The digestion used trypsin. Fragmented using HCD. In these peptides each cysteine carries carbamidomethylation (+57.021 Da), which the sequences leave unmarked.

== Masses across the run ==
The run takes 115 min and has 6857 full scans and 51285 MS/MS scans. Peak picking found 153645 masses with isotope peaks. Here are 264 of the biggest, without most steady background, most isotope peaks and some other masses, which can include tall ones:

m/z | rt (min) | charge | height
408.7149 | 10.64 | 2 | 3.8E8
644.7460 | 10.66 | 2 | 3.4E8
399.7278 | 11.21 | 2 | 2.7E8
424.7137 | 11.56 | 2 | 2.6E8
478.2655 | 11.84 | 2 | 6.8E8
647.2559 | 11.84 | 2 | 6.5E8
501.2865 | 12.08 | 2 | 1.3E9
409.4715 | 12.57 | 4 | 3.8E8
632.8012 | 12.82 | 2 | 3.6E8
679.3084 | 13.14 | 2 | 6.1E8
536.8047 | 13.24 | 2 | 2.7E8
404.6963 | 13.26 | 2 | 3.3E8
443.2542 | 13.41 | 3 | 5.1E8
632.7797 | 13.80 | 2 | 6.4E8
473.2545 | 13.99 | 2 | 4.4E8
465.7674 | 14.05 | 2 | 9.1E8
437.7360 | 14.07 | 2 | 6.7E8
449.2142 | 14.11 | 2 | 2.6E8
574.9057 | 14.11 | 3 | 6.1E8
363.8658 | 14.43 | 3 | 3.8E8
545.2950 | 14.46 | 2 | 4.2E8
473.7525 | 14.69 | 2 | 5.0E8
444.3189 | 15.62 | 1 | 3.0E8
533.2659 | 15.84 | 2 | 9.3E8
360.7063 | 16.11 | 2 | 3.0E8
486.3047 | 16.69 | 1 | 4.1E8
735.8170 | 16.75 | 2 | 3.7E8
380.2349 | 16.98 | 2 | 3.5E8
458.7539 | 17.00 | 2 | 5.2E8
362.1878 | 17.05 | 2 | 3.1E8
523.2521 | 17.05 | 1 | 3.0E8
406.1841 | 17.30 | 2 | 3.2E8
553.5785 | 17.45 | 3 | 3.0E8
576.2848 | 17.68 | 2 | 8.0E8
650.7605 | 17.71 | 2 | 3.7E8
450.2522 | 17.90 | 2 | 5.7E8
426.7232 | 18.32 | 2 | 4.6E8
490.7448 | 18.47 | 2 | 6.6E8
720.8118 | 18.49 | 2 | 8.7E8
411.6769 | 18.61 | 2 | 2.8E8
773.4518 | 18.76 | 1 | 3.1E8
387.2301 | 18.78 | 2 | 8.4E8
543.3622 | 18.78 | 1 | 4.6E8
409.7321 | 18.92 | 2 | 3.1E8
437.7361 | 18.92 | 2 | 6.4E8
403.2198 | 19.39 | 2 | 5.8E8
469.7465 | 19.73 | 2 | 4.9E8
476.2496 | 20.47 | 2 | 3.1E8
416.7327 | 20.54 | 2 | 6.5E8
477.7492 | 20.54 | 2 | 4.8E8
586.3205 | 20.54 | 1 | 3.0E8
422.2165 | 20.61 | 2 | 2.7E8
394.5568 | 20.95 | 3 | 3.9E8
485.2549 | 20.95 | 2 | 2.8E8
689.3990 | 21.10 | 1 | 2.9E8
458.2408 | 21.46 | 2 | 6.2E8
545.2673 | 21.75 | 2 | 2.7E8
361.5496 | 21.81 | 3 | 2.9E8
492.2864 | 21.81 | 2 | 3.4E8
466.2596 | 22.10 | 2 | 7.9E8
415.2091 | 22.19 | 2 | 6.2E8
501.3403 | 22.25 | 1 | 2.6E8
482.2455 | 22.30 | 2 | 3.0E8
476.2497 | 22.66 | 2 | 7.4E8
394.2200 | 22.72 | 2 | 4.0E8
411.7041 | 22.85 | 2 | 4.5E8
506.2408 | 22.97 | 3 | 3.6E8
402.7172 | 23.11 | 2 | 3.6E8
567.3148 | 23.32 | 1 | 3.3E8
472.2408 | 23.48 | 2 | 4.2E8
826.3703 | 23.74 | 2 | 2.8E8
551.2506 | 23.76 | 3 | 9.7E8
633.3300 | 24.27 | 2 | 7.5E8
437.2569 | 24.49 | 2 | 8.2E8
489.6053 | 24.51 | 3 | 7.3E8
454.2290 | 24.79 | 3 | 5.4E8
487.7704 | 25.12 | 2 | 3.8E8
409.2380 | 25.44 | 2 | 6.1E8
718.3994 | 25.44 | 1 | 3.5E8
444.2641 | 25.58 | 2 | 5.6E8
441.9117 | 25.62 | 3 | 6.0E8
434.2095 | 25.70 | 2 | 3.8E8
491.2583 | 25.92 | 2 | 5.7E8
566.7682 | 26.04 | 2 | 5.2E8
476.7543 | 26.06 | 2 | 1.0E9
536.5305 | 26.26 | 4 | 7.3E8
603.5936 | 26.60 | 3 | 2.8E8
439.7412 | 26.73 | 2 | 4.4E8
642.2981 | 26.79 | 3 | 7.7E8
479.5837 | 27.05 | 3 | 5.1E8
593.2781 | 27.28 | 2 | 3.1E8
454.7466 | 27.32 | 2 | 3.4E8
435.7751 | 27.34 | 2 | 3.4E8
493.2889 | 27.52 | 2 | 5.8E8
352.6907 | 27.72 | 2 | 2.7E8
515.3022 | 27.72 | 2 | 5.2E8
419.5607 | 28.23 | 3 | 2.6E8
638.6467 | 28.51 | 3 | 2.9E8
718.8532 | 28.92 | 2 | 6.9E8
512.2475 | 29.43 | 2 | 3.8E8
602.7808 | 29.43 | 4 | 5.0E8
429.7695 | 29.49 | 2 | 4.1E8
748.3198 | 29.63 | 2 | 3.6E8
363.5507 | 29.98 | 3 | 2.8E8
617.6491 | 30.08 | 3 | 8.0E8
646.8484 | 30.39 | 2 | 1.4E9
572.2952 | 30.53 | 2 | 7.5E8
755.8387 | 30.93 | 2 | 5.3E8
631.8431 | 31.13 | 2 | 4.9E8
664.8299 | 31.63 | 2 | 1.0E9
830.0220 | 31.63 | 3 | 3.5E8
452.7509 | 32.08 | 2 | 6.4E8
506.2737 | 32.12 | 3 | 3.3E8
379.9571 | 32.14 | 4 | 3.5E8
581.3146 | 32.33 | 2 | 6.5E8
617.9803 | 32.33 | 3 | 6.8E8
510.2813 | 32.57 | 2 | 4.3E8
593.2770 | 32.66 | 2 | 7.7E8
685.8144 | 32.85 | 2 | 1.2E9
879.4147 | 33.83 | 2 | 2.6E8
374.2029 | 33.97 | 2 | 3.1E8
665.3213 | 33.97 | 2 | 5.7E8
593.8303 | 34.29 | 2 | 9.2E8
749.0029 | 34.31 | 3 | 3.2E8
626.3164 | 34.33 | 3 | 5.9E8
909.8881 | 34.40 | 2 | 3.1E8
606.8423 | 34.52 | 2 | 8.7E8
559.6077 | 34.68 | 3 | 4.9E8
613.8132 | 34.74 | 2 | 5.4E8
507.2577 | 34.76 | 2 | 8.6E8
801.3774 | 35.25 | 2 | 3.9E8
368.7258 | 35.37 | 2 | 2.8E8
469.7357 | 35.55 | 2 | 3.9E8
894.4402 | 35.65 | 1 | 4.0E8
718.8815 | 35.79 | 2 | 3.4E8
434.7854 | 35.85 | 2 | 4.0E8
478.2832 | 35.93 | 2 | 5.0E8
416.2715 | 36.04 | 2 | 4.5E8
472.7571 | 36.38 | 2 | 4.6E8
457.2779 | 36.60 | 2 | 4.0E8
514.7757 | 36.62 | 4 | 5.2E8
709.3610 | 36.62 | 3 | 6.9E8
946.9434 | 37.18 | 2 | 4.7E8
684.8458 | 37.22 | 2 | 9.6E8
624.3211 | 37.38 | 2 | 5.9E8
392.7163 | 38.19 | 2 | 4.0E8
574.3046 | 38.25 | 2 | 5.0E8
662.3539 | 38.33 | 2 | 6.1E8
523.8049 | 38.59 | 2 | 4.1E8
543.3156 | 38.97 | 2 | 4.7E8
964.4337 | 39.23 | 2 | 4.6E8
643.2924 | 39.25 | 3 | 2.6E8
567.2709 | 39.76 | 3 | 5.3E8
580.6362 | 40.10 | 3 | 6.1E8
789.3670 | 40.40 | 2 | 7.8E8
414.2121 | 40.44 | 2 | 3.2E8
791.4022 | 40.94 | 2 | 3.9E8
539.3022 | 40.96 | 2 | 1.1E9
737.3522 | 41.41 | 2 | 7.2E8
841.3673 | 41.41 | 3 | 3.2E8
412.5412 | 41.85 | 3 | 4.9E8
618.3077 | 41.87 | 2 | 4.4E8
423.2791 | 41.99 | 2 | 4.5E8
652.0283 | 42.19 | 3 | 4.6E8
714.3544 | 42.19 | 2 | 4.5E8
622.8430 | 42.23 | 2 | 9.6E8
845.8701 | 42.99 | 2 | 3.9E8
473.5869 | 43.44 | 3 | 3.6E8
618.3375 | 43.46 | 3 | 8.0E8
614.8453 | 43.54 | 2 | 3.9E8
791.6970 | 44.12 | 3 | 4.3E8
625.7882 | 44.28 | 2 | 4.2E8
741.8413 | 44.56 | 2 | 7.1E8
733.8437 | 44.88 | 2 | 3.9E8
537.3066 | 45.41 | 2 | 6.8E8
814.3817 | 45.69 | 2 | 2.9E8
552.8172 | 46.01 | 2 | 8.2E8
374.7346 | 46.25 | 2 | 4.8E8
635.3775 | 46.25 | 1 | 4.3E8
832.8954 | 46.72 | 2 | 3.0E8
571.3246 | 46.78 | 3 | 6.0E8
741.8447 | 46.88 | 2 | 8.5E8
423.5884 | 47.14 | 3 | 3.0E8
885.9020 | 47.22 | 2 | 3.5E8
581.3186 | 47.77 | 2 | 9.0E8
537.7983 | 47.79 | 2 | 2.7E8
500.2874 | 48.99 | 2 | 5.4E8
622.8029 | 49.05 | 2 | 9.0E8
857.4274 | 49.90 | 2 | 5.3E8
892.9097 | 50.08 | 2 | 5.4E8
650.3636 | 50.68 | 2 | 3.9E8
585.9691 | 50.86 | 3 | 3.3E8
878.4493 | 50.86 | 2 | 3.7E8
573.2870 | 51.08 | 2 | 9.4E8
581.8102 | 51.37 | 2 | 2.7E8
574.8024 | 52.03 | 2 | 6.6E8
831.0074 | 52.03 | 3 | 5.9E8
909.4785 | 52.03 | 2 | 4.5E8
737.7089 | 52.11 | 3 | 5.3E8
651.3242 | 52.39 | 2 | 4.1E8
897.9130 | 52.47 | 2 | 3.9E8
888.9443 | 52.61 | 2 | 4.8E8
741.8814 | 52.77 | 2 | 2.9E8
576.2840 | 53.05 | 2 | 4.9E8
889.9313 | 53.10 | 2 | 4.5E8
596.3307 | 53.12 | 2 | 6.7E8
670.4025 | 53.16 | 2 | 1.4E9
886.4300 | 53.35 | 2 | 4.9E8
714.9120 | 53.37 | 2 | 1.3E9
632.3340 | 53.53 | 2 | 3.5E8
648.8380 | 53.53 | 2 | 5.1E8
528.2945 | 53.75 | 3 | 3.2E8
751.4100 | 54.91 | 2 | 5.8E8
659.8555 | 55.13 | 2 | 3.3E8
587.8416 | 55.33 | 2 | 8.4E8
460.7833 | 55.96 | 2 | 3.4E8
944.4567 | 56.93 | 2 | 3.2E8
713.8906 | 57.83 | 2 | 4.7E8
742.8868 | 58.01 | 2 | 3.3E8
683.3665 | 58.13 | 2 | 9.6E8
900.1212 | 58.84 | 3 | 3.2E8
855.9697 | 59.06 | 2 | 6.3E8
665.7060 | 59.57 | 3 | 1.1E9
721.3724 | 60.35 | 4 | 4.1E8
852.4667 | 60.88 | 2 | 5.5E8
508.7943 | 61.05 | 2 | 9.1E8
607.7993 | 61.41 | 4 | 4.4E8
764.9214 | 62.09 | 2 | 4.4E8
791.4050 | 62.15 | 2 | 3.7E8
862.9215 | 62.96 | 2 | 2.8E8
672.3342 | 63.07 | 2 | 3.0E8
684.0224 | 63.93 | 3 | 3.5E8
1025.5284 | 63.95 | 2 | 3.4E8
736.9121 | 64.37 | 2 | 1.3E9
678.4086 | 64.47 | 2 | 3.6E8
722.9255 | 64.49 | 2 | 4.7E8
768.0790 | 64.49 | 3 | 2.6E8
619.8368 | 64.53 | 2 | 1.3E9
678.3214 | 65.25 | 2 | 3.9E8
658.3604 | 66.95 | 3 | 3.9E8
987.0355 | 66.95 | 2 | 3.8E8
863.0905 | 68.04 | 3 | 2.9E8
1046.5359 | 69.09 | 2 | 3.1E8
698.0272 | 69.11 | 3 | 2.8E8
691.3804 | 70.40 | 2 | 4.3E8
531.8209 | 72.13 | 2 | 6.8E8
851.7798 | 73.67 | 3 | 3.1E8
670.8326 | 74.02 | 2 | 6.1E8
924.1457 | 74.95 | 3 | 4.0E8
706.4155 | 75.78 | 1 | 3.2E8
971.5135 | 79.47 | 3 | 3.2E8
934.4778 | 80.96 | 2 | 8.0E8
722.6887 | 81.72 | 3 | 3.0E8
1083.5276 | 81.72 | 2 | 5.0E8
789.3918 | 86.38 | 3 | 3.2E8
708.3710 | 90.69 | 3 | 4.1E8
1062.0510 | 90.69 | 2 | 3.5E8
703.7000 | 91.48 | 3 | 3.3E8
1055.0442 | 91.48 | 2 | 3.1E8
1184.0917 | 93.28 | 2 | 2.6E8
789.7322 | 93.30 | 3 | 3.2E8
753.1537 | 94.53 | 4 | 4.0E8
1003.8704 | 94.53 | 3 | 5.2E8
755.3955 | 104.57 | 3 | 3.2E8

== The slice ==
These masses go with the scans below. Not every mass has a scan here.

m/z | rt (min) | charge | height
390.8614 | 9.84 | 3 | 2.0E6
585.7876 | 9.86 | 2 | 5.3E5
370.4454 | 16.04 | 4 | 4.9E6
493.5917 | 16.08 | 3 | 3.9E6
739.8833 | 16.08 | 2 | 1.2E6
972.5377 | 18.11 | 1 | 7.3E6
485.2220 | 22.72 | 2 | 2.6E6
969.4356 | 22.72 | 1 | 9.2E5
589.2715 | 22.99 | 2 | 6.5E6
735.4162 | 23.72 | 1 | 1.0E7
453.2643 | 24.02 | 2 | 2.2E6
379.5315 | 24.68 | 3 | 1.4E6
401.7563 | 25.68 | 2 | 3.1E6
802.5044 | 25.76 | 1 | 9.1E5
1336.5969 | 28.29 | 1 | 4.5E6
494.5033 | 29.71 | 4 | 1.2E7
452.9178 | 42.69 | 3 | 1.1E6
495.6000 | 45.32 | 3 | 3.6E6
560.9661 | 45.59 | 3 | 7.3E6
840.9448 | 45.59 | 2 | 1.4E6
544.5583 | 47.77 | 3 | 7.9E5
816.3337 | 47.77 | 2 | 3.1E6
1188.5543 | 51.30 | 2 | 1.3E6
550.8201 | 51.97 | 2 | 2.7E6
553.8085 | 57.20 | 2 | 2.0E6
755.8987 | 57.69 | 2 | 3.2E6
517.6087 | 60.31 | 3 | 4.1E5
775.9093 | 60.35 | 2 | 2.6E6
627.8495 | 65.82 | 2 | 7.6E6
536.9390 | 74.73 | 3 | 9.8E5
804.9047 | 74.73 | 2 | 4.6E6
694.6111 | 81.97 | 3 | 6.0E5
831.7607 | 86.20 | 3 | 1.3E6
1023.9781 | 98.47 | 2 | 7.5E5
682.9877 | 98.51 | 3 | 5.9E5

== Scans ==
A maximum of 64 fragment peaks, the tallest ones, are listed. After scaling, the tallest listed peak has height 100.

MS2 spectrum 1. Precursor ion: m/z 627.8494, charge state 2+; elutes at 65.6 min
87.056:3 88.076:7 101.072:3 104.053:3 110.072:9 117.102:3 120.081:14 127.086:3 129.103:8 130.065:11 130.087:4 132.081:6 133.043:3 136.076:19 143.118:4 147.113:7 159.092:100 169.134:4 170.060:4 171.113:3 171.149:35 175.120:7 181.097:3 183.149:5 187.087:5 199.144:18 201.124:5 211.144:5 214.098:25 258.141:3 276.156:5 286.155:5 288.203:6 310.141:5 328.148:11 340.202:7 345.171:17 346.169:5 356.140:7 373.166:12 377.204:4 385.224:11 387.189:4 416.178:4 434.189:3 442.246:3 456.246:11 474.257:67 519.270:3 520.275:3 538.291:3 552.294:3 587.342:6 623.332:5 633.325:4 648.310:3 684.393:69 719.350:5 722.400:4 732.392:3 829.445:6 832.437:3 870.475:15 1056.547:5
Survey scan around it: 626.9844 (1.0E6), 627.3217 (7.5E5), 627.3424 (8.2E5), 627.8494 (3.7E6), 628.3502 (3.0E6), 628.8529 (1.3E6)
Ion assignments:
y1-H2O: 129.103
y1-NH3: 130.087
y1: 147.113
imm W: 159.092
a2: 171.149
internal PL-CO: 183.149
b2: 199.144
internal PL: 211.144
y2: 276.156
internal VW: 286.155
internal PTE-H2O: 310.141
internal PTE: 328.148
internal WW-CO: 345.171
internal WW: 373.166
y3: 377.204
b3: 385.224
y4-H2O: 456.246
y4: 474.257
internal PLPTE: 538.291
y5: 587.342
y6: 684.393
y7: 870.475
y8: 1056.547
Top candidate: VVWWPLPTEK (0.99)

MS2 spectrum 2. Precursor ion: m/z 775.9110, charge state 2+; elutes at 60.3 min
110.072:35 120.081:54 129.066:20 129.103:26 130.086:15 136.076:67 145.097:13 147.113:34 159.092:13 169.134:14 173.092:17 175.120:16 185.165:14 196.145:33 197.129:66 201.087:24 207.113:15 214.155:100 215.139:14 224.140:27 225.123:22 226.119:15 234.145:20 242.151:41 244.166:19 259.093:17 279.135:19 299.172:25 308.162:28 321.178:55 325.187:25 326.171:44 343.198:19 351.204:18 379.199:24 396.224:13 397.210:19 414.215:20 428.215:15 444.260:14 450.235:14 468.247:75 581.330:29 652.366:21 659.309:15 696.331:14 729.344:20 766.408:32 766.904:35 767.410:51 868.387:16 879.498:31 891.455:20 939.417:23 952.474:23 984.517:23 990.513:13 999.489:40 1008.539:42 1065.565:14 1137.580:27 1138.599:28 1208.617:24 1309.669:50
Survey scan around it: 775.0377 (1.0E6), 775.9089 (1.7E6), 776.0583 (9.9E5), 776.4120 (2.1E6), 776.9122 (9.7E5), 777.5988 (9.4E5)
Ion assignments:
imm F: 120.081
y1-H2O: 129.103
y1-NH3: 130.086
internal TA-CO: 145.097
y1: 147.113
internal TA: 173.092
internal LT-H2O: 197.129
internal AE: 201.087
a2: 214.155
internal LT: 215.139
b2-H2O: 224.140
b2-NH3: 225.123
y2: 234.145
b2: 242.151
internal EE: 259.093
internal LNA: 299.172
y3: 321.178
b3-H2O: 325.187
b3-NH3: 326.171
b3: 343.198
b4-H2O: 396.224
b4-NH3: 397.210
internal ELNA: 428.215
y4-H2O: 450.235
y4: 468.247
y5: 581.330
y6: 652.366
y7: 766.408
prec-H2O^2: 766.904
prec-H2O^2 isotope: 767.410
y8: 879.498
b9-H2O: 952.474
y9: 1008.539
b10-H2O: 1065.565
y10: 1137.580
y11: 1208.617
y12: 1309.669
Top candidate: QLTAEELNAIFSSK (0.99)

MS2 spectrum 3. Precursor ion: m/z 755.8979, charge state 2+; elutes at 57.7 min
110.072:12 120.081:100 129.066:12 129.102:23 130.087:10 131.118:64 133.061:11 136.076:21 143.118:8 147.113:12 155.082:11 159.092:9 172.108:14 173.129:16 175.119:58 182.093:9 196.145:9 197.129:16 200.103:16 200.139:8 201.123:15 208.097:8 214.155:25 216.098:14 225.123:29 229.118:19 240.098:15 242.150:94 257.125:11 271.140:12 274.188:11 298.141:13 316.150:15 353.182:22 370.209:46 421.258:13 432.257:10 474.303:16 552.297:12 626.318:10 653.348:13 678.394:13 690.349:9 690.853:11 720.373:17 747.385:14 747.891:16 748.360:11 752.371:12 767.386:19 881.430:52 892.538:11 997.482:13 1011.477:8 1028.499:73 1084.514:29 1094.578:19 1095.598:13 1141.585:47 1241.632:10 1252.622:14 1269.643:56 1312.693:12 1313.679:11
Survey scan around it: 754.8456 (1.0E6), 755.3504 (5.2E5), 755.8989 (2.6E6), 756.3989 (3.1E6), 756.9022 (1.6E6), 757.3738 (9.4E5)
Ion assignments:
imm F: 120.081
y1: 175.119
a2: 214.155
internal NT: 216.098
b2-NH3: 225.123
b2: 242.150
internal QQ: 257.125
y2: 274.188
b3-NH3: 353.182
b3: 370.209
y3: 421.258
y4: 552.297
y10-H2O^2: 626.318
y5: 653.348
y11-H2O^2: 690.349
y11-H2O^2 isotope: 690.853
prec-NH3^2: 747.385
prec-NH3^2 isotope: 747.891
y6: 767.386
y7: 881.430
y8-NH3: 1011.477
y8: 1028.499
y9: 1141.585
y10-NH3: 1252.622
y10: 1269.643
Top candidate: LQQLFNNTMFVR (0.99)

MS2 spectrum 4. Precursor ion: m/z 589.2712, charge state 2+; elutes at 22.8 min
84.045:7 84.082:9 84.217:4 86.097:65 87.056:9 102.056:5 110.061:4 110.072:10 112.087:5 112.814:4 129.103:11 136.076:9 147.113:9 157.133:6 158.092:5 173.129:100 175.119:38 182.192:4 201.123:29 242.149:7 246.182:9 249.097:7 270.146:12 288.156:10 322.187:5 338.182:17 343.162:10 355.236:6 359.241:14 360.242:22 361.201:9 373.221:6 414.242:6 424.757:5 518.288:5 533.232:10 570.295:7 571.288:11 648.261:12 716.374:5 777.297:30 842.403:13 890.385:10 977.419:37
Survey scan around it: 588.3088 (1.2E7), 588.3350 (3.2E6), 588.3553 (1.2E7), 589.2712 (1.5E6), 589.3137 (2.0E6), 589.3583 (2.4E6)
Ion assignments:
imm E-H2O: 84.045
imm L/I: 86.097
imm N: 87.056
imm E: 102.056
imm R-NH3: 112.087
y1-NH3: 158.092
a2: 173.129
y1: 175.119
b2: 201.123
b3-H2O: 270.146
b3: 288.156
y4: 533.232
y5: 648.261
y6: 777.297
y7: 890.385
y8: 977.419
Top candidate: SLSLEDENDR (0.99)

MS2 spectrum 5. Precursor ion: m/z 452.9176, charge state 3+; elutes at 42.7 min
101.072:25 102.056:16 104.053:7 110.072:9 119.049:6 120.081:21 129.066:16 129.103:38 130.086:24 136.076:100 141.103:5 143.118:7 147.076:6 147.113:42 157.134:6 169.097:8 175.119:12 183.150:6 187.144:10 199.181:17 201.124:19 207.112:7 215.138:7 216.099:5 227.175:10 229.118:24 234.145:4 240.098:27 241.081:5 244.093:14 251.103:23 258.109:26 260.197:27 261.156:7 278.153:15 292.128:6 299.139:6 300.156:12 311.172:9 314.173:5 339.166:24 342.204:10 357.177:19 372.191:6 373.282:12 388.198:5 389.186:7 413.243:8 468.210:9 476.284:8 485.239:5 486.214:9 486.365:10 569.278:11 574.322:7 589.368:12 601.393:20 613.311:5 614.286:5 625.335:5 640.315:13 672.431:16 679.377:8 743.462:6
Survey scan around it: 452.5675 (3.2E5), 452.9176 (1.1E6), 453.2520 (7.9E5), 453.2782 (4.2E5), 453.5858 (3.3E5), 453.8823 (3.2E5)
Ion assignments:
imm Q: 101.072
a1: 102.056
y1-H2O: 129.103
y1-NH3: 130.086
y1: 147.113
y3^2: 187.144
b2-H2O: 240.098
b2-NH3: 241.081
b2: 258.109
y2: 260.197
internal ADI: 300.156
b3-H2O: 339.166
internal DII: 342.204
b3: 357.177
y3: 373.282
internal ADII: 413.243
b4-H2O: 468.210
internal QVEQ: 485.239
y4: 486.365
y5: 601.393
y6: 672.431
y7: 743.462
Top candidate: EQVEQAADIIIK (0.99)

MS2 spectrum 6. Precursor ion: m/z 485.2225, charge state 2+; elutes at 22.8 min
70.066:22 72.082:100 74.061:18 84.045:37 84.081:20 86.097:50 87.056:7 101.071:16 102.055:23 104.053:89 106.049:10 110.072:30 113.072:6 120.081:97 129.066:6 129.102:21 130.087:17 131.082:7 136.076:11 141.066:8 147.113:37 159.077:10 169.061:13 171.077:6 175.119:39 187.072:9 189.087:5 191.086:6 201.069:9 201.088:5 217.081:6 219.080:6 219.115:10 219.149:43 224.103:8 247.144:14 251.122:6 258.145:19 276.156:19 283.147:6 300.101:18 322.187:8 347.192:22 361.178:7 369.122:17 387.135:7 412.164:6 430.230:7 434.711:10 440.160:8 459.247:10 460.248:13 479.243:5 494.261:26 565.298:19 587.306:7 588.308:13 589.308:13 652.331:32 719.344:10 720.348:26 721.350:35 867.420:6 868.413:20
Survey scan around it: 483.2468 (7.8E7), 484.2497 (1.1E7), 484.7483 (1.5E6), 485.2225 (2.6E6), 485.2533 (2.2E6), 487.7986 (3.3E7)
Ion assignments:
imm E-H2O: 84.045
imm K-NH3: 84.081
a1: 102.055
imm M: 104.053
imm F: 120.081
y1-H2O: 129.102
y1-NH3: 130.087
y1: 147.113
a2: 159.077
b2-H2O: 169.061
b2: 187.072
y2-H2O: 258.145
y2: 276.156
b3-H2O: 300.101
y3: 347.192
b4-H2O: 387.135
y4: 494.261
y5: 565.298
y6: 652.331
Top candidate: EGMSAFAEK (0.99)

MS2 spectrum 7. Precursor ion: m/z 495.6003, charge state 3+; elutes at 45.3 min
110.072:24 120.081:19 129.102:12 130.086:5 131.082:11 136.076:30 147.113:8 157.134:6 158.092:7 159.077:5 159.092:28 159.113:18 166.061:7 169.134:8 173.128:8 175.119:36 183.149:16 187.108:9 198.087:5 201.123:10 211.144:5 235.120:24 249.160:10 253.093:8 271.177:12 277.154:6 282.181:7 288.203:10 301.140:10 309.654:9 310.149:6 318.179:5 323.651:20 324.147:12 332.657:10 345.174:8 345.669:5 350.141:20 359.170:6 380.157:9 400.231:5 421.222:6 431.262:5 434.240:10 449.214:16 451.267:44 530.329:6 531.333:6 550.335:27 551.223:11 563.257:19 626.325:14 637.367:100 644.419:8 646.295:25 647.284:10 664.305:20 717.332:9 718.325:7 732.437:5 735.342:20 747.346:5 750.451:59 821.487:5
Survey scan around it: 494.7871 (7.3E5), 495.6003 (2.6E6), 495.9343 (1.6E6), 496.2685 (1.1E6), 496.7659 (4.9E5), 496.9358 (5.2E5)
Ion assignments:
imm H: 110.072
imm Y: 136.076
y1-NH3: 158.092
internal SV-CO: 159.113
internal LS-CO: 173.128
y1: 175.119
internal SV: 187.108
internal LS: 201.123
b2: 235.120
internal YL-CO: 249.160
internal HD: 253.093
y2-NH3: 271.177
internal YL: 277.154
y2: 288.203
b6-H2O^2: 323.651
b6^2: 332.657
b7-H2O^2: 359.170
a4: 421.222
y3-NH3: 434.240
b4: 449.214
y3: 451.267
y4: 550.335
b5: 563.257
y5: 637.367
b6-H2O: 646.295
b6-NH3: 647.284
b6: 664.305
b7-H2O: 717.332
y6-H2O: 732.437
b7: 735.342
y6: 750.451
y7: 821.487
Top candidate: PHDVNTALSVYLR (0.99)

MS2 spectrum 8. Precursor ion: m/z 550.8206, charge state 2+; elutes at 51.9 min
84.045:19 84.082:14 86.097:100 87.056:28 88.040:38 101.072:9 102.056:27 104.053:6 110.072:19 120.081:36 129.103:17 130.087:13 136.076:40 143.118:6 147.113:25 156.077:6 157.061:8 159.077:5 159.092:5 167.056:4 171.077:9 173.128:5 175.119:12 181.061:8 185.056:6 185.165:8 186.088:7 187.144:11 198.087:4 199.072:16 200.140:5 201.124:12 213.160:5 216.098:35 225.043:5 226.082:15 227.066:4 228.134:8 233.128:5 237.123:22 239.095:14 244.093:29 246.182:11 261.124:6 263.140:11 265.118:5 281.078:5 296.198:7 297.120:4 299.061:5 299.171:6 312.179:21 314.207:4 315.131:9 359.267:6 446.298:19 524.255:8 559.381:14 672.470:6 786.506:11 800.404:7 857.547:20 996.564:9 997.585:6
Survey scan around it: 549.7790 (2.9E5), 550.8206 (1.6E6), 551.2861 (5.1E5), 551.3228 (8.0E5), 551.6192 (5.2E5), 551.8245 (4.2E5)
Ion assignments:
imm E-H2O: 84.045
imm K-NH3: 84.082
imm L/I: 86.097
a1: 87.056
imm E: 102.056
y1-H2O: 129.103
y1-NH3: 130.087
y1: 147.113
internal LS-CO: 173.128
internal LV-CO: 185.165
internal AN: 186.088
internal NL-CO: 200.140
internal LS: 201.124
internal LV: 213.160
a2: 216.098
b2-H2O: 226.082
b2-NH3: 227.066
internal NL: 228.134
b2: 244.093
y2: 246.182
internal LLS-H2O: 296.198
b3-H2O: 297.120
internal ANL: 299.171
internal LLS: 314.207
b3: 315.131
y3: 359.267
y4: 446.298
y5: 559.381
y6: 672.470
y7: 786.506
y8: 857.547
Top candidate: NEANLLSLVK (0.99)

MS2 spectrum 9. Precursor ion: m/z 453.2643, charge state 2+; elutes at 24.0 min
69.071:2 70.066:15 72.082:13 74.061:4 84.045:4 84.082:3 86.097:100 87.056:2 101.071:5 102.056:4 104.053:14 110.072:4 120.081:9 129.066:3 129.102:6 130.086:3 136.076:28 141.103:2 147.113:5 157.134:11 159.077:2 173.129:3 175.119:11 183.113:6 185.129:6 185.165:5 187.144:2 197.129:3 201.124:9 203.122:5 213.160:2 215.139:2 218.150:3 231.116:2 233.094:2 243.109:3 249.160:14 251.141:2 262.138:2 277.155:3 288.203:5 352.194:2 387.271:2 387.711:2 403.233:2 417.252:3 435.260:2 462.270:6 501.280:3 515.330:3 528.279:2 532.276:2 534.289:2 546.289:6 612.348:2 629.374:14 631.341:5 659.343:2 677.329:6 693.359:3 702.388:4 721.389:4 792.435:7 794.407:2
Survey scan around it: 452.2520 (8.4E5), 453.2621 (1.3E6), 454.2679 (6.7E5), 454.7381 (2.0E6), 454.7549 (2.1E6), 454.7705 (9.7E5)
Ion assignments:
imm V: 72.082
imm Q-NH3: 84.045
imm L/I: 86.097
imm N: 87.056
imm Q: 101.071
imm Y: 136.076
y1: 175.119
internal VL-CO: 185.165
internal VL: 213.160
internal NQ: 243.109
a2: 249.160
b2: 277.155
y2: 288.203
y3: 387.271
y4: 515.330
y5-NH3: 612.348
y5: 629.374
y6: 792.435
Top candidate: LYNQVLR (0.95)

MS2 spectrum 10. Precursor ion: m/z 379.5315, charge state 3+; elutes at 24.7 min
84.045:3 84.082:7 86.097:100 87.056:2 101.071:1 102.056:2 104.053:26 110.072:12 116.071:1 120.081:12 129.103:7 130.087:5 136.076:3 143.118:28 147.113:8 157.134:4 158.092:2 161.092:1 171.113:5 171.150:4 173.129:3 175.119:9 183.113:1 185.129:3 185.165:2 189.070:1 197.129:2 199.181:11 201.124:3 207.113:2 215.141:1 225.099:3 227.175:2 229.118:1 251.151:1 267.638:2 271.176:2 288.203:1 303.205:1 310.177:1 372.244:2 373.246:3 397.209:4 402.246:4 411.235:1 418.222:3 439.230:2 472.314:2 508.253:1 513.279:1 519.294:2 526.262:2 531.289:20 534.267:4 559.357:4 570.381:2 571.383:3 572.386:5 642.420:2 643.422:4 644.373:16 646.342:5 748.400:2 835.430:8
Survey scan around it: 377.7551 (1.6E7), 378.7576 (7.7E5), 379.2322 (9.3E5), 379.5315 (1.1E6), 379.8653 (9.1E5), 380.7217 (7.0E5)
Ion assignments:
imm K-NH3: 84.082
imm L/I: 86.097
imm M: 104.053
imm H: 110.072
y1-H2O: 129.103
y1-NH3: 130.087
imm Y: 136.076
internal GI-CO: 143.118
y1: 147.113
internal GI: 171.113
internal IS-CO: 173.129
internal IS-H2O: 183.113
b2: 189.070
internal TL-H2O: 197.129
internal IS: 201.124
internal TL: 215.141
internal HS: 225.099
internal LH: 251.151
y4^2: 267.638
y2: 310.177
y3: 397.209
y7^2: 418.222
internal STLH: 439.230
y4: 534.267
y6: 748.400
y7: 835.430
Top candidate: MGISTLHSYK (0.99)

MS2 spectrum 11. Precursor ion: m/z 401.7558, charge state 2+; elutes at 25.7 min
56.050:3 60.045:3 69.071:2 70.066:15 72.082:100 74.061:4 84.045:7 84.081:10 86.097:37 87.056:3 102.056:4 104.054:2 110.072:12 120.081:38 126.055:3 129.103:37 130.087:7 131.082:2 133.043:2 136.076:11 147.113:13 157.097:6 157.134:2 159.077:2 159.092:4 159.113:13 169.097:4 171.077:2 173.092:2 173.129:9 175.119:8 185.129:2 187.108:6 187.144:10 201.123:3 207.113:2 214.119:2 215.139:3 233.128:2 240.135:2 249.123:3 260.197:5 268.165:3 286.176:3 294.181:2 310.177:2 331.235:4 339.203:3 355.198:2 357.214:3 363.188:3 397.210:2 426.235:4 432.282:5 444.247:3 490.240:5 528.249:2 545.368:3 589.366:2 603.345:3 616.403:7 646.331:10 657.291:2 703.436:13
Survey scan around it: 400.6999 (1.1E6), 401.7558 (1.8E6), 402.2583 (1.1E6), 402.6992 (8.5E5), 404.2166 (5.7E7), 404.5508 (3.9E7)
Ion assignments:
imm S: 60.045
imm V: 72.082
imm T: 74.061
imm K-NH3: 84.081
imm L/I: 86.097
y1-H2O: 129.103
y1-NH3: 130.087
internal SA-CO: 131.082
y1: 147.113
internal AL-CO: 157.134
internal SA: 159.077
a2: 159.113
b2-H2O: 169.097
internal TA: 173.092
internal AL: 185.129
b2: 187.108
internal LT-CO: 187.144
internal LT: 215.139
b3-H2O: 240.135
y2: 260.197
internal ALT-H2O: 268.165
internal ALT: 286.176
y3: 331.235
internal ALTA: 357.214
y4: 432.282
y5: 545.368
y6: 616.403
y7: 703.436
Top candidate: VSALTALK (0.99)

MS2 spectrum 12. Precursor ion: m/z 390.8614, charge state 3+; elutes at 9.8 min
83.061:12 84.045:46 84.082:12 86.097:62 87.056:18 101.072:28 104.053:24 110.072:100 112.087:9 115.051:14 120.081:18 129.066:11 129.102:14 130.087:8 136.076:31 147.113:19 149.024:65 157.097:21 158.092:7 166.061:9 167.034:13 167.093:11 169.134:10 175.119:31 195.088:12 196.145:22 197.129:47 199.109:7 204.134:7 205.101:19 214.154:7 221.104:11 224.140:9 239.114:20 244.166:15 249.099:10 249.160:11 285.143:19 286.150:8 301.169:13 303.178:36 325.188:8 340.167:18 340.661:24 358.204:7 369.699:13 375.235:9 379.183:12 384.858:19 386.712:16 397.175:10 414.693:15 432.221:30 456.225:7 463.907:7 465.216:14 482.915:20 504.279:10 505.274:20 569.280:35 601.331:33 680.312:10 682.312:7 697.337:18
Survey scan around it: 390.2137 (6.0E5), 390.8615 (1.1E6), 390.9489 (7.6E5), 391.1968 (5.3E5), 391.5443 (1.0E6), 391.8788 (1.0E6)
Ion assignments:
imm E-H2O: 84.045
imm L/I: 86.097
a1: 101.072
imm M: 104.053
imm H: 110.072
imm R-NH3: 112.087
y1-NH3: 158.092
y1: 175.119
a2: 214.154
b2-H2O: 224.140
y4^2: 285.143
y2-NH3: 286.150
y2: 303.178
b3-H2O: 325.188
y5-H2O^2: 340.167
y5-NH3^2: 340.661
prec-H2O^3: 384.858
y6^2: 414.693
y3: 432.221
b4-H2O: 456.225
y7^2: 465.216
y4: 569.280
y5-NH3: 680.312
y5: 697.337
Top candidate: QLTMQHEQR (0.99)

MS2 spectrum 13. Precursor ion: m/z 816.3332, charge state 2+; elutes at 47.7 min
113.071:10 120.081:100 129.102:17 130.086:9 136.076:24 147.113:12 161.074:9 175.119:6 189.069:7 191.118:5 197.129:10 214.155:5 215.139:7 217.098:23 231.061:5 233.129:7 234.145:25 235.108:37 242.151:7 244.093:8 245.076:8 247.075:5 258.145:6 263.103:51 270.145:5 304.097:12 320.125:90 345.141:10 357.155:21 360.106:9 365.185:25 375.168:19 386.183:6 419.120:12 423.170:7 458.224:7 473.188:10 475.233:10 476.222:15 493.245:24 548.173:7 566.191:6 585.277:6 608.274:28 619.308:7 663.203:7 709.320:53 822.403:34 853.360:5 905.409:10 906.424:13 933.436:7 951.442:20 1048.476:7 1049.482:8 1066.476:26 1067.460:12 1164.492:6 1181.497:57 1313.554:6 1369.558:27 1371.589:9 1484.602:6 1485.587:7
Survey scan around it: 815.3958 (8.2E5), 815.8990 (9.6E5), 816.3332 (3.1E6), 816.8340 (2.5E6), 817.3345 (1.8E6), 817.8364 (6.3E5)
Ion assignments:
imm F: 120.081
y1-H2O: 129.102
y1-NH3: 130.086
y1: 147.113
internal GM-CO: 161.074
internal GM: 189.069
internal LT-H2O: 197.129
internal LT: 215.139
internal DD: 231.061
y2: 234.145
a2: 235.108
internal DQ: 244.093
internal DE: 245.076
internal MD: 247.075
b2: 263.103
internal DGM: 304.097
b3: 320.125
internal TDQ: 345.141
internal DDE: 360.106
y3: 365.185
internal LTDQ: 458.224
internal DDEL: 473.188
y4-H2O: 475.233
y8^2: 476.222
y4: 493.245
b5-H2O: 548.173
b5: 566.191
y5: 608.274
b6-H2O: 663.203
y6: 709.320
y7: 822.403
y8-H2O: 933.436
y8: 951.442
y9-H2O: 1048.476
y9-H2O isotope: 1049.482
y9: 1066.476
y10: 1181.497
y12: 1369.558
y13: 1484.602
Top candidate: FDGMDDELTDQMSK (0.99)

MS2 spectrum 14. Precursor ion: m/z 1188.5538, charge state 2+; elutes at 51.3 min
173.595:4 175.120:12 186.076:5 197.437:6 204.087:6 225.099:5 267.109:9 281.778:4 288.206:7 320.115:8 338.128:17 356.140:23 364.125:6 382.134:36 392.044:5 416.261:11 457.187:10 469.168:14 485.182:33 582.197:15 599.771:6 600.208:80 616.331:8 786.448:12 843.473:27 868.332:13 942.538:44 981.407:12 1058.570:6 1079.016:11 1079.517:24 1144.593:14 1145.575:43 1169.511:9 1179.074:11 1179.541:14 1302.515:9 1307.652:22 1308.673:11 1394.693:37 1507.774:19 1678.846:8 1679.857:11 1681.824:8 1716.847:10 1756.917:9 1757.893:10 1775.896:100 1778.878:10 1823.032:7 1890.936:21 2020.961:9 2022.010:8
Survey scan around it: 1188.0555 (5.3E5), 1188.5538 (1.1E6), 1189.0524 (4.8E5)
Ion assignments:
y1: 175.120
internal SH: 225.099
internal HE: 267.109
y2: 288.206
b3-H2O: 338.128
b3: 356.140
internal HED-H2O: 364.125
internal HED: 382.134
y3: 416.261
a4: 457.187
internal SHED: 469.168
b4: 485.182
b5-H2O: 582.197
b5: 600.208
y7: 786.448
y8: 843.473
b8: 868.332
y9: 942.538
b9: 981.407
y20^2: 1079.016
y20^2 isotope: 1079.517
y11: 1144.593
prec-NH3^2: 1179.541
y12: 1307.652
y13: 1394.693
y14: 1507.774
y16: 1678.846
y16 isotope: 1679.857
y17-H2O: 1757.893
y17: 1775.896
y18: 1890.936
Top candidate: MSHEDPGNISYSDVGGLAEQIR as its M+1 isotope (0.99)

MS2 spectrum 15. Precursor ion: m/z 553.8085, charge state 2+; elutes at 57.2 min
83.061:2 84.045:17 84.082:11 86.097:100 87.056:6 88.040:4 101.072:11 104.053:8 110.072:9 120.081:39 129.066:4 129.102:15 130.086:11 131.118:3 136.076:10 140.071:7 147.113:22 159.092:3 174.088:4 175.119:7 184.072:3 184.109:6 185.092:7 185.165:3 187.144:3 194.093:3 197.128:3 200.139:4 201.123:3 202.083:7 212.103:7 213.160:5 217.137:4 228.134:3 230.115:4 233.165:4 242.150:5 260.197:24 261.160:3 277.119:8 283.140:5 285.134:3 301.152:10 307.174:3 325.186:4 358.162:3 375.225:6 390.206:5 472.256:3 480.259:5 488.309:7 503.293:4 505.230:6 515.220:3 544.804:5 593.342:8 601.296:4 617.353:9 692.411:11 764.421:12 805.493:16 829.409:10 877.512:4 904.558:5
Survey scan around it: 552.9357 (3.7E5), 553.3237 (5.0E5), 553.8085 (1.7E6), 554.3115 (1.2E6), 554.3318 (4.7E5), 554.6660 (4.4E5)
Ion assignments:
imm E-H2O: 84.045
imm K-NH3: 84.082
imm L/I: 86.097
imm D: 88.040
a1: 101.072
imm F: 120.081
y1-H2O: 129.102
y1-NH3: 130.086
y1: 147.113
b2-H2O: 212.103
b2: 230.115
internal LF-CO: 233.165
y2: 260.197
internal LF: 261.160
internal FE: 277.119
b3-H2O: 325.186
internal ELD: 358.162
y3: 375.225
internal LFE: 390.206
b4-H2O: 472.256
y4: 488.309
internal FELD: 505.230
prec-H2O^2: 544.804
b5-H2O: 601.296
y5: 617.353
y6: 764.421
b7-H2O: 829.409
y7: 877.512
Top candidate: QTLFELDIK (0.99)

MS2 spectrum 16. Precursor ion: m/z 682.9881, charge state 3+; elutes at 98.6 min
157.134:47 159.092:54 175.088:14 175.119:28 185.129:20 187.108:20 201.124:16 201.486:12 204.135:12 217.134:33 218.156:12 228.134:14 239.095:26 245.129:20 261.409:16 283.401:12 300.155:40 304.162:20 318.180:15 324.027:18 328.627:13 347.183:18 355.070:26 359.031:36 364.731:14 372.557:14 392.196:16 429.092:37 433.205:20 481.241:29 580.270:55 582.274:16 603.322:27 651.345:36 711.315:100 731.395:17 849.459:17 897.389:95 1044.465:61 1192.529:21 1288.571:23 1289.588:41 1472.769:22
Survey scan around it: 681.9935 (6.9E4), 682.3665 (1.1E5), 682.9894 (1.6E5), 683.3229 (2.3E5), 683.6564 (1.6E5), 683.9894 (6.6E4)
Ion assignments:
a2: 157.134
imm W: 159.092
y1: 175.119
b2: 185.129
internal PF-CO: 217.134
internal VGA: 228.134
internal PF: 245.129
b3: 300.155
y2: 304.162
internal PFF: 392.196
y3: 433.205
y4: 580.270
y5: 711.315
y6: 897.389
y7: 1044.465
y9: 1288.571
Top candidate: ALDVGAMTPFFWMFEER (0.99)

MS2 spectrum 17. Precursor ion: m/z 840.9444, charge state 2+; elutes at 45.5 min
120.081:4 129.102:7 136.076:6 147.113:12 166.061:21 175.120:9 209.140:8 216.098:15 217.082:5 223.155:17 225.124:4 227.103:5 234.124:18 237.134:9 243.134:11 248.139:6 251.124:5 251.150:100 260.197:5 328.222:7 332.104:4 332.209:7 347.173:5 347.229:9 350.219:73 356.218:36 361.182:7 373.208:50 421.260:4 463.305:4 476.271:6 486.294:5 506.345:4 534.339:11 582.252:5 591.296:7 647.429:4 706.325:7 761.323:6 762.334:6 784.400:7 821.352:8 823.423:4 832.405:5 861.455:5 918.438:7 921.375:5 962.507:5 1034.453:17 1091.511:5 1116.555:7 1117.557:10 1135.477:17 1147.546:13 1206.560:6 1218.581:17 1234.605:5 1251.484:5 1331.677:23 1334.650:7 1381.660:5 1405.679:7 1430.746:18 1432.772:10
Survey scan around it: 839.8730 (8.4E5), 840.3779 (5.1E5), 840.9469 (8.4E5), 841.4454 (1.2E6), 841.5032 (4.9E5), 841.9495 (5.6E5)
Ion assignments:
y1-H2O: 129.102
y1: 147.113
internal HV-CO: 209.140
internal ES: 217.082
a2: 223.155
internal HV: 237.134
b2: 251.150
y2: 260.197
b3-H2O: 332.209
y3: 347.229
b3: 350.219
b4: 463.305
y4: 476.271
a5: 506.345
b5: 534.339
y5: 591.296
b6: 647.429
y6: 706.325
y14^2: 784.400
y7: 821.352
y10: 1147.546
y11: 1218.581
y12: 1331.677
b12: 1334.650
y13: 1430.746
Top candidate: LHVIALNVDDDESIK (0.99)

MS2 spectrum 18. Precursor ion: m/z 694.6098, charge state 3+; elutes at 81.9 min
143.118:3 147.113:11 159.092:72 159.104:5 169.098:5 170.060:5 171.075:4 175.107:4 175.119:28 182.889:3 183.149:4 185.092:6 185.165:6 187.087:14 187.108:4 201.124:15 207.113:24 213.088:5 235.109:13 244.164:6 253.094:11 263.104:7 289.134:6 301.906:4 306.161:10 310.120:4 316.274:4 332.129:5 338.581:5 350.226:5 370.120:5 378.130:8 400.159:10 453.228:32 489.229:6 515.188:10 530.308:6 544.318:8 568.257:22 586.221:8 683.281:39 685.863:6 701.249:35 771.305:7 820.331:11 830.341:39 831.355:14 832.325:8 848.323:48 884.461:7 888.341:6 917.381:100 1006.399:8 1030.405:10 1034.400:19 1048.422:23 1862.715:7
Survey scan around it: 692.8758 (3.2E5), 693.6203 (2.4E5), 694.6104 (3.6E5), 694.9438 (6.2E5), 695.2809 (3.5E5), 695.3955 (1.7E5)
Ion assignments:
imm W: 159.092
y1: 175.119
a2: 235.109
internal DH: 253.094
b2: 263.104
y2-NH3: 289.134
y2: 306.161
internal FDD: 378.130
b3: 400.159
y3: 453.228
b4: 515.188
y4: 568.257
y5: 683.281
b6: 701.249
a7: 820.331
y6: 830.341
b7: 848.323
y7: 917.381
a8: 1006.399
y8-H2O: 1030.405
b8: 1034.400
y8: 1048.422
Top candidate: FDHDGEFWMSFDDFMR (0.99)

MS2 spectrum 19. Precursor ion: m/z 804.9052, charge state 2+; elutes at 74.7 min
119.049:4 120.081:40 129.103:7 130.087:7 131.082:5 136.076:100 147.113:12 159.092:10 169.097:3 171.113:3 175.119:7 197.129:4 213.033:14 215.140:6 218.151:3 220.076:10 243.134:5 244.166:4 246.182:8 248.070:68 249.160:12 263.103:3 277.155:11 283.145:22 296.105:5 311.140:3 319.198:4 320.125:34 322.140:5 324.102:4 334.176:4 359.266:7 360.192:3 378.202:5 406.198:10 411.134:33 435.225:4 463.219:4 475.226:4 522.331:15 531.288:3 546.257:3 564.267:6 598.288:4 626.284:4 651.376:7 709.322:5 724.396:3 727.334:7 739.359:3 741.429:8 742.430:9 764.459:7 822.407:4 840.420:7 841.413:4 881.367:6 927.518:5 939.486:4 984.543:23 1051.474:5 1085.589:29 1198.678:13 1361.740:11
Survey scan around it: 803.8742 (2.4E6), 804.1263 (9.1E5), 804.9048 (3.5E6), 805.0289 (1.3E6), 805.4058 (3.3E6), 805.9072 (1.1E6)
Ion assignments:
y1-H2O: 129.103
y1-NH3: 130.087
imm Y: 136.076
y1: 147.113
internal LT-H2O: 197.129
internal LT: 215.140
a2: 220.076
internal LE: 243.134
y2: 246.182
b2: 248.070
internal YL-CO: 249.160
internal YL: 277.155
internal CY-CO: 296.105
internal TGY: 322.140
internal CY: 324.102
internal GYL: 334.176
y3: 359.266
internal YLT-H2O: 360.192
internal YLT: 378.202
internal YLE: 406.198
b3: 411.134
internal YLTG: 435.225
internal GYLE: 463.219
y4: 522.331
y5: 651.376
y6: 764.459
y7: 927.518
y8: 984.543
y9: 1085.589
y10: 1198.678
y11: 1361.740
Top candidate: SCYLTGYLEYLVK (0.99)

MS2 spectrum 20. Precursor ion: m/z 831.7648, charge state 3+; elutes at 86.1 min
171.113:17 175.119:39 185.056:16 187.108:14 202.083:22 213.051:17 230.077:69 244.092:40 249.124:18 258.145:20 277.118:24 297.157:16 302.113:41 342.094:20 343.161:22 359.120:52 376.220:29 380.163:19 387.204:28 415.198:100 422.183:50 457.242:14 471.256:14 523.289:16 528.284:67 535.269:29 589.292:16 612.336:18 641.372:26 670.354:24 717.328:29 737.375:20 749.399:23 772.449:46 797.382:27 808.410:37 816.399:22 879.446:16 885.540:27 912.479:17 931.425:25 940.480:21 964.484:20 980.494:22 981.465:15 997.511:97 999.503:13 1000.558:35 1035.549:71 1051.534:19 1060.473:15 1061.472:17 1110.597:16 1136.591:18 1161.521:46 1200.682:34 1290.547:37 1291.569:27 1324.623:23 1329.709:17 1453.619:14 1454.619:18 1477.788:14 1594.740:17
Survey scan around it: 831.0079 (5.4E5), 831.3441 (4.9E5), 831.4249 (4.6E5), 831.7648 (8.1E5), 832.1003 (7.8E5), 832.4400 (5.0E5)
Ion assignments:
b2: 244.092
y2-NH3: 258.145
b3: 343.161
y3: 376.220
y4: 523.289
b6: 612.336
y5: 670.354
b9: 912.479
y8: 940.480
y9-NH3: 980.494
y9: 997.511
y10: 1110.597
Top candidate: ENVIGVSNVAVDWIGGNVFFTQK (0.90)
Another precursor seems to contribute: DNEFMTADNYETEDVEEFHR (3+, m/z 831.01): y1 175.119, b2 230.077, b3 359.120, y5 717.328, y6 816.399, y7 931.425, y8 1060.473, y9 1161.521, y11 1453.619

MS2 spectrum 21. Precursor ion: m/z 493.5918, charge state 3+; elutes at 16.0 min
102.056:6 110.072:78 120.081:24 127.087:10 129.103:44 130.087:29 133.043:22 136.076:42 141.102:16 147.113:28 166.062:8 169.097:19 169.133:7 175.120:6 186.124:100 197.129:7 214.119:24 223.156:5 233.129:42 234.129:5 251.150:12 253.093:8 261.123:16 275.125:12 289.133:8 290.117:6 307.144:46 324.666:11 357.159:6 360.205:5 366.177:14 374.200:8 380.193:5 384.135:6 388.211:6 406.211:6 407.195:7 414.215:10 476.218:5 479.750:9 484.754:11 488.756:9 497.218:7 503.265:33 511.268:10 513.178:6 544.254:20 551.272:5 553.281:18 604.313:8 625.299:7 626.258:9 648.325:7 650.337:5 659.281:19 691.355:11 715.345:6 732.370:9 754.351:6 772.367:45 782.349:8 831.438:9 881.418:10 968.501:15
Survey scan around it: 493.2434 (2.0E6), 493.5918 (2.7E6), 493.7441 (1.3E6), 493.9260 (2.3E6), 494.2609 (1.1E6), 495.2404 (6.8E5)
Ion assignments:
imm H: 110.072
y1-H2O: 129.103
y1-NH3: 130.087
imm C(cam): 133.043
imm Y: 136.076
y1: 147.113
internal PV-CO: 169.133
internal PV: 197.129
internal IH-CO: 223.156
a2: 233.129
internal IH: 251.150
b2: 261.123
internal HH: 275.125
y2-H2O: 289.133
y2-NH3: 290.117
y2: 307.144
b5^2: 324.666
internal PVC: 357.159
internal IHH: 388.211
y3: 406.211
internal YIH: 414.215
b8-H2O^2: 479.750
y8^2: 484.754
b8^2: 488.756
y4: 503.265
b4: 511.268
internal YIHH: 551.272
y9^2: 553.281
y5: 604.313
b5: 648.325
y11^2: 691.355
y6-NH3: 715.345
y6: 732.370
y7: 831.438
y8: 968.501
Top candidate: PYIHHVQTPVCK (0.99)

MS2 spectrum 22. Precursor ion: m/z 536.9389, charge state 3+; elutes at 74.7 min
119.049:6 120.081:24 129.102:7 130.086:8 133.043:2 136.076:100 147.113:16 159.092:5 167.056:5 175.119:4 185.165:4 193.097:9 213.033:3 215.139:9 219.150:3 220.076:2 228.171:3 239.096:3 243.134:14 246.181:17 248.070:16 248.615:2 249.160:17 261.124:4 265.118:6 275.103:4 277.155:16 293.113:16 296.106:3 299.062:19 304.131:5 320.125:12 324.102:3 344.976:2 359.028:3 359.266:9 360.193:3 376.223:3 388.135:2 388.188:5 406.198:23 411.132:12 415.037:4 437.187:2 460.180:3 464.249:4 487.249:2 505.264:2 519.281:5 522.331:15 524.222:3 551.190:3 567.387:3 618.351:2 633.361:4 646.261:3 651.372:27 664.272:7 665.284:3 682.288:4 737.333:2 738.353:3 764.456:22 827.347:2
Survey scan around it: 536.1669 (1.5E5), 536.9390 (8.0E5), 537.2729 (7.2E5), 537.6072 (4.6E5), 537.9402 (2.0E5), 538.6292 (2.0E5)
The same neutral mass as scan 19, at another charge and at about the same time. Shared peaks include scan 19's b2, b3, y1, y2, y3, y4, y5 and y6.
Ion assignments:
y1-H2O: 129.102
y1-NH3: 130.086
imm C(cam): 133.043
imm Y: 136.076
y1: 147.113
internal LT: 215.139
a2: 220.076
y2-H2O: 228.171
internal LE: 243.134
y2: 246.181
b2: 248.070
internal YL-CO: 249.160
internal EY-CO: 265.118
internal EY-H2O: 275.103
internal YL: 277.155
internal EY: 293.113
internal CY-CO: 296.106
internal CY: 324.102
y3: 359.266
internal YLV: 376.223
internal YLE-H2O: 388.188
internal YLE: 406.198
b3: 411.132
internal CYL: 437.187
internal EYLV: 505.264
internal LEYL: 519.281
y4: 522.331
b4: 524.222
y5-H2O: 633.361
y5: 651.372
b6-H2O: 664.272
b6: 682.288
y6: 764.456
b7-H2O: 827.347
Top candidate: SCYLTGYLEYLVK (0.99)

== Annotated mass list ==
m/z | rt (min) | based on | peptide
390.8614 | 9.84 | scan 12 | QLTMQHEQR
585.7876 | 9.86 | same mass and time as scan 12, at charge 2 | QLTMQHEQR
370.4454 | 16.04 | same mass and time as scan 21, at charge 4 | PYIHHVQTPVCK
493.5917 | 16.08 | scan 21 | PYIHHVQTPVCK
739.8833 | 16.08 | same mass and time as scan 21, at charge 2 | PYIHHVQTPVCK
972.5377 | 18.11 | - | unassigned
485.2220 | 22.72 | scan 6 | EGMSAFAEK
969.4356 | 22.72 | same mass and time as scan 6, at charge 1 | EGMSAFAEK
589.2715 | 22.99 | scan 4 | SLSLEDENDR
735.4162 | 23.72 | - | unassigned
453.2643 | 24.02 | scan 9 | LYNQVLR
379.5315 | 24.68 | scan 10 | MGISTLHSYK
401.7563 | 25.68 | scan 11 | VSALTALK
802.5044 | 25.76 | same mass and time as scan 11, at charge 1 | VSALTALK
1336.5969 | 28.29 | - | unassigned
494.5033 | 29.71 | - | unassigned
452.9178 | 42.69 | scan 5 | EQVEQAADIIIK
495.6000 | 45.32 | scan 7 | PHDVNTALSVYLR
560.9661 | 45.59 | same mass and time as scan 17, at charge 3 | LHVIALNVDDDESIK
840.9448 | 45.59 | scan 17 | LHVIALNVDDDESIK
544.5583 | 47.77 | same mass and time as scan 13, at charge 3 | FDGMDDELTDQMSK
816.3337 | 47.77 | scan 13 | FDGMDDELTDQMSK
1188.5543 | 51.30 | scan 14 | MSHEDPGNISYSDVGGLAEQIR as its M+1 isotope
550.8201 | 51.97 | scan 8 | NEANLLSLVK
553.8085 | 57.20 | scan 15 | QTLFELDIK
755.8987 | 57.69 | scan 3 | LQQLFNNTMFVR
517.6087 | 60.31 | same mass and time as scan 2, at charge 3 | QLTAEELNAIFSSK
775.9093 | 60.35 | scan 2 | QLTAEELNAIFSSK
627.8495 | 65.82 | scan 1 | VVWWPLPTEK
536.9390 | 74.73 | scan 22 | SCYLTGYLEYLVK
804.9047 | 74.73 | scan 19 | SCYLTGYLEYLVK
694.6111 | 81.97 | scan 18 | FDHDGEFWMSFDDFMR
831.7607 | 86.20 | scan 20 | ENVIGVSNVAVDWIGGNVFFTQK
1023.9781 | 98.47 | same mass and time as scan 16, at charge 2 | ALDVGAMTPFFWMFEER
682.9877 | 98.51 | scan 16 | ALDVGAMTPFFWMFEER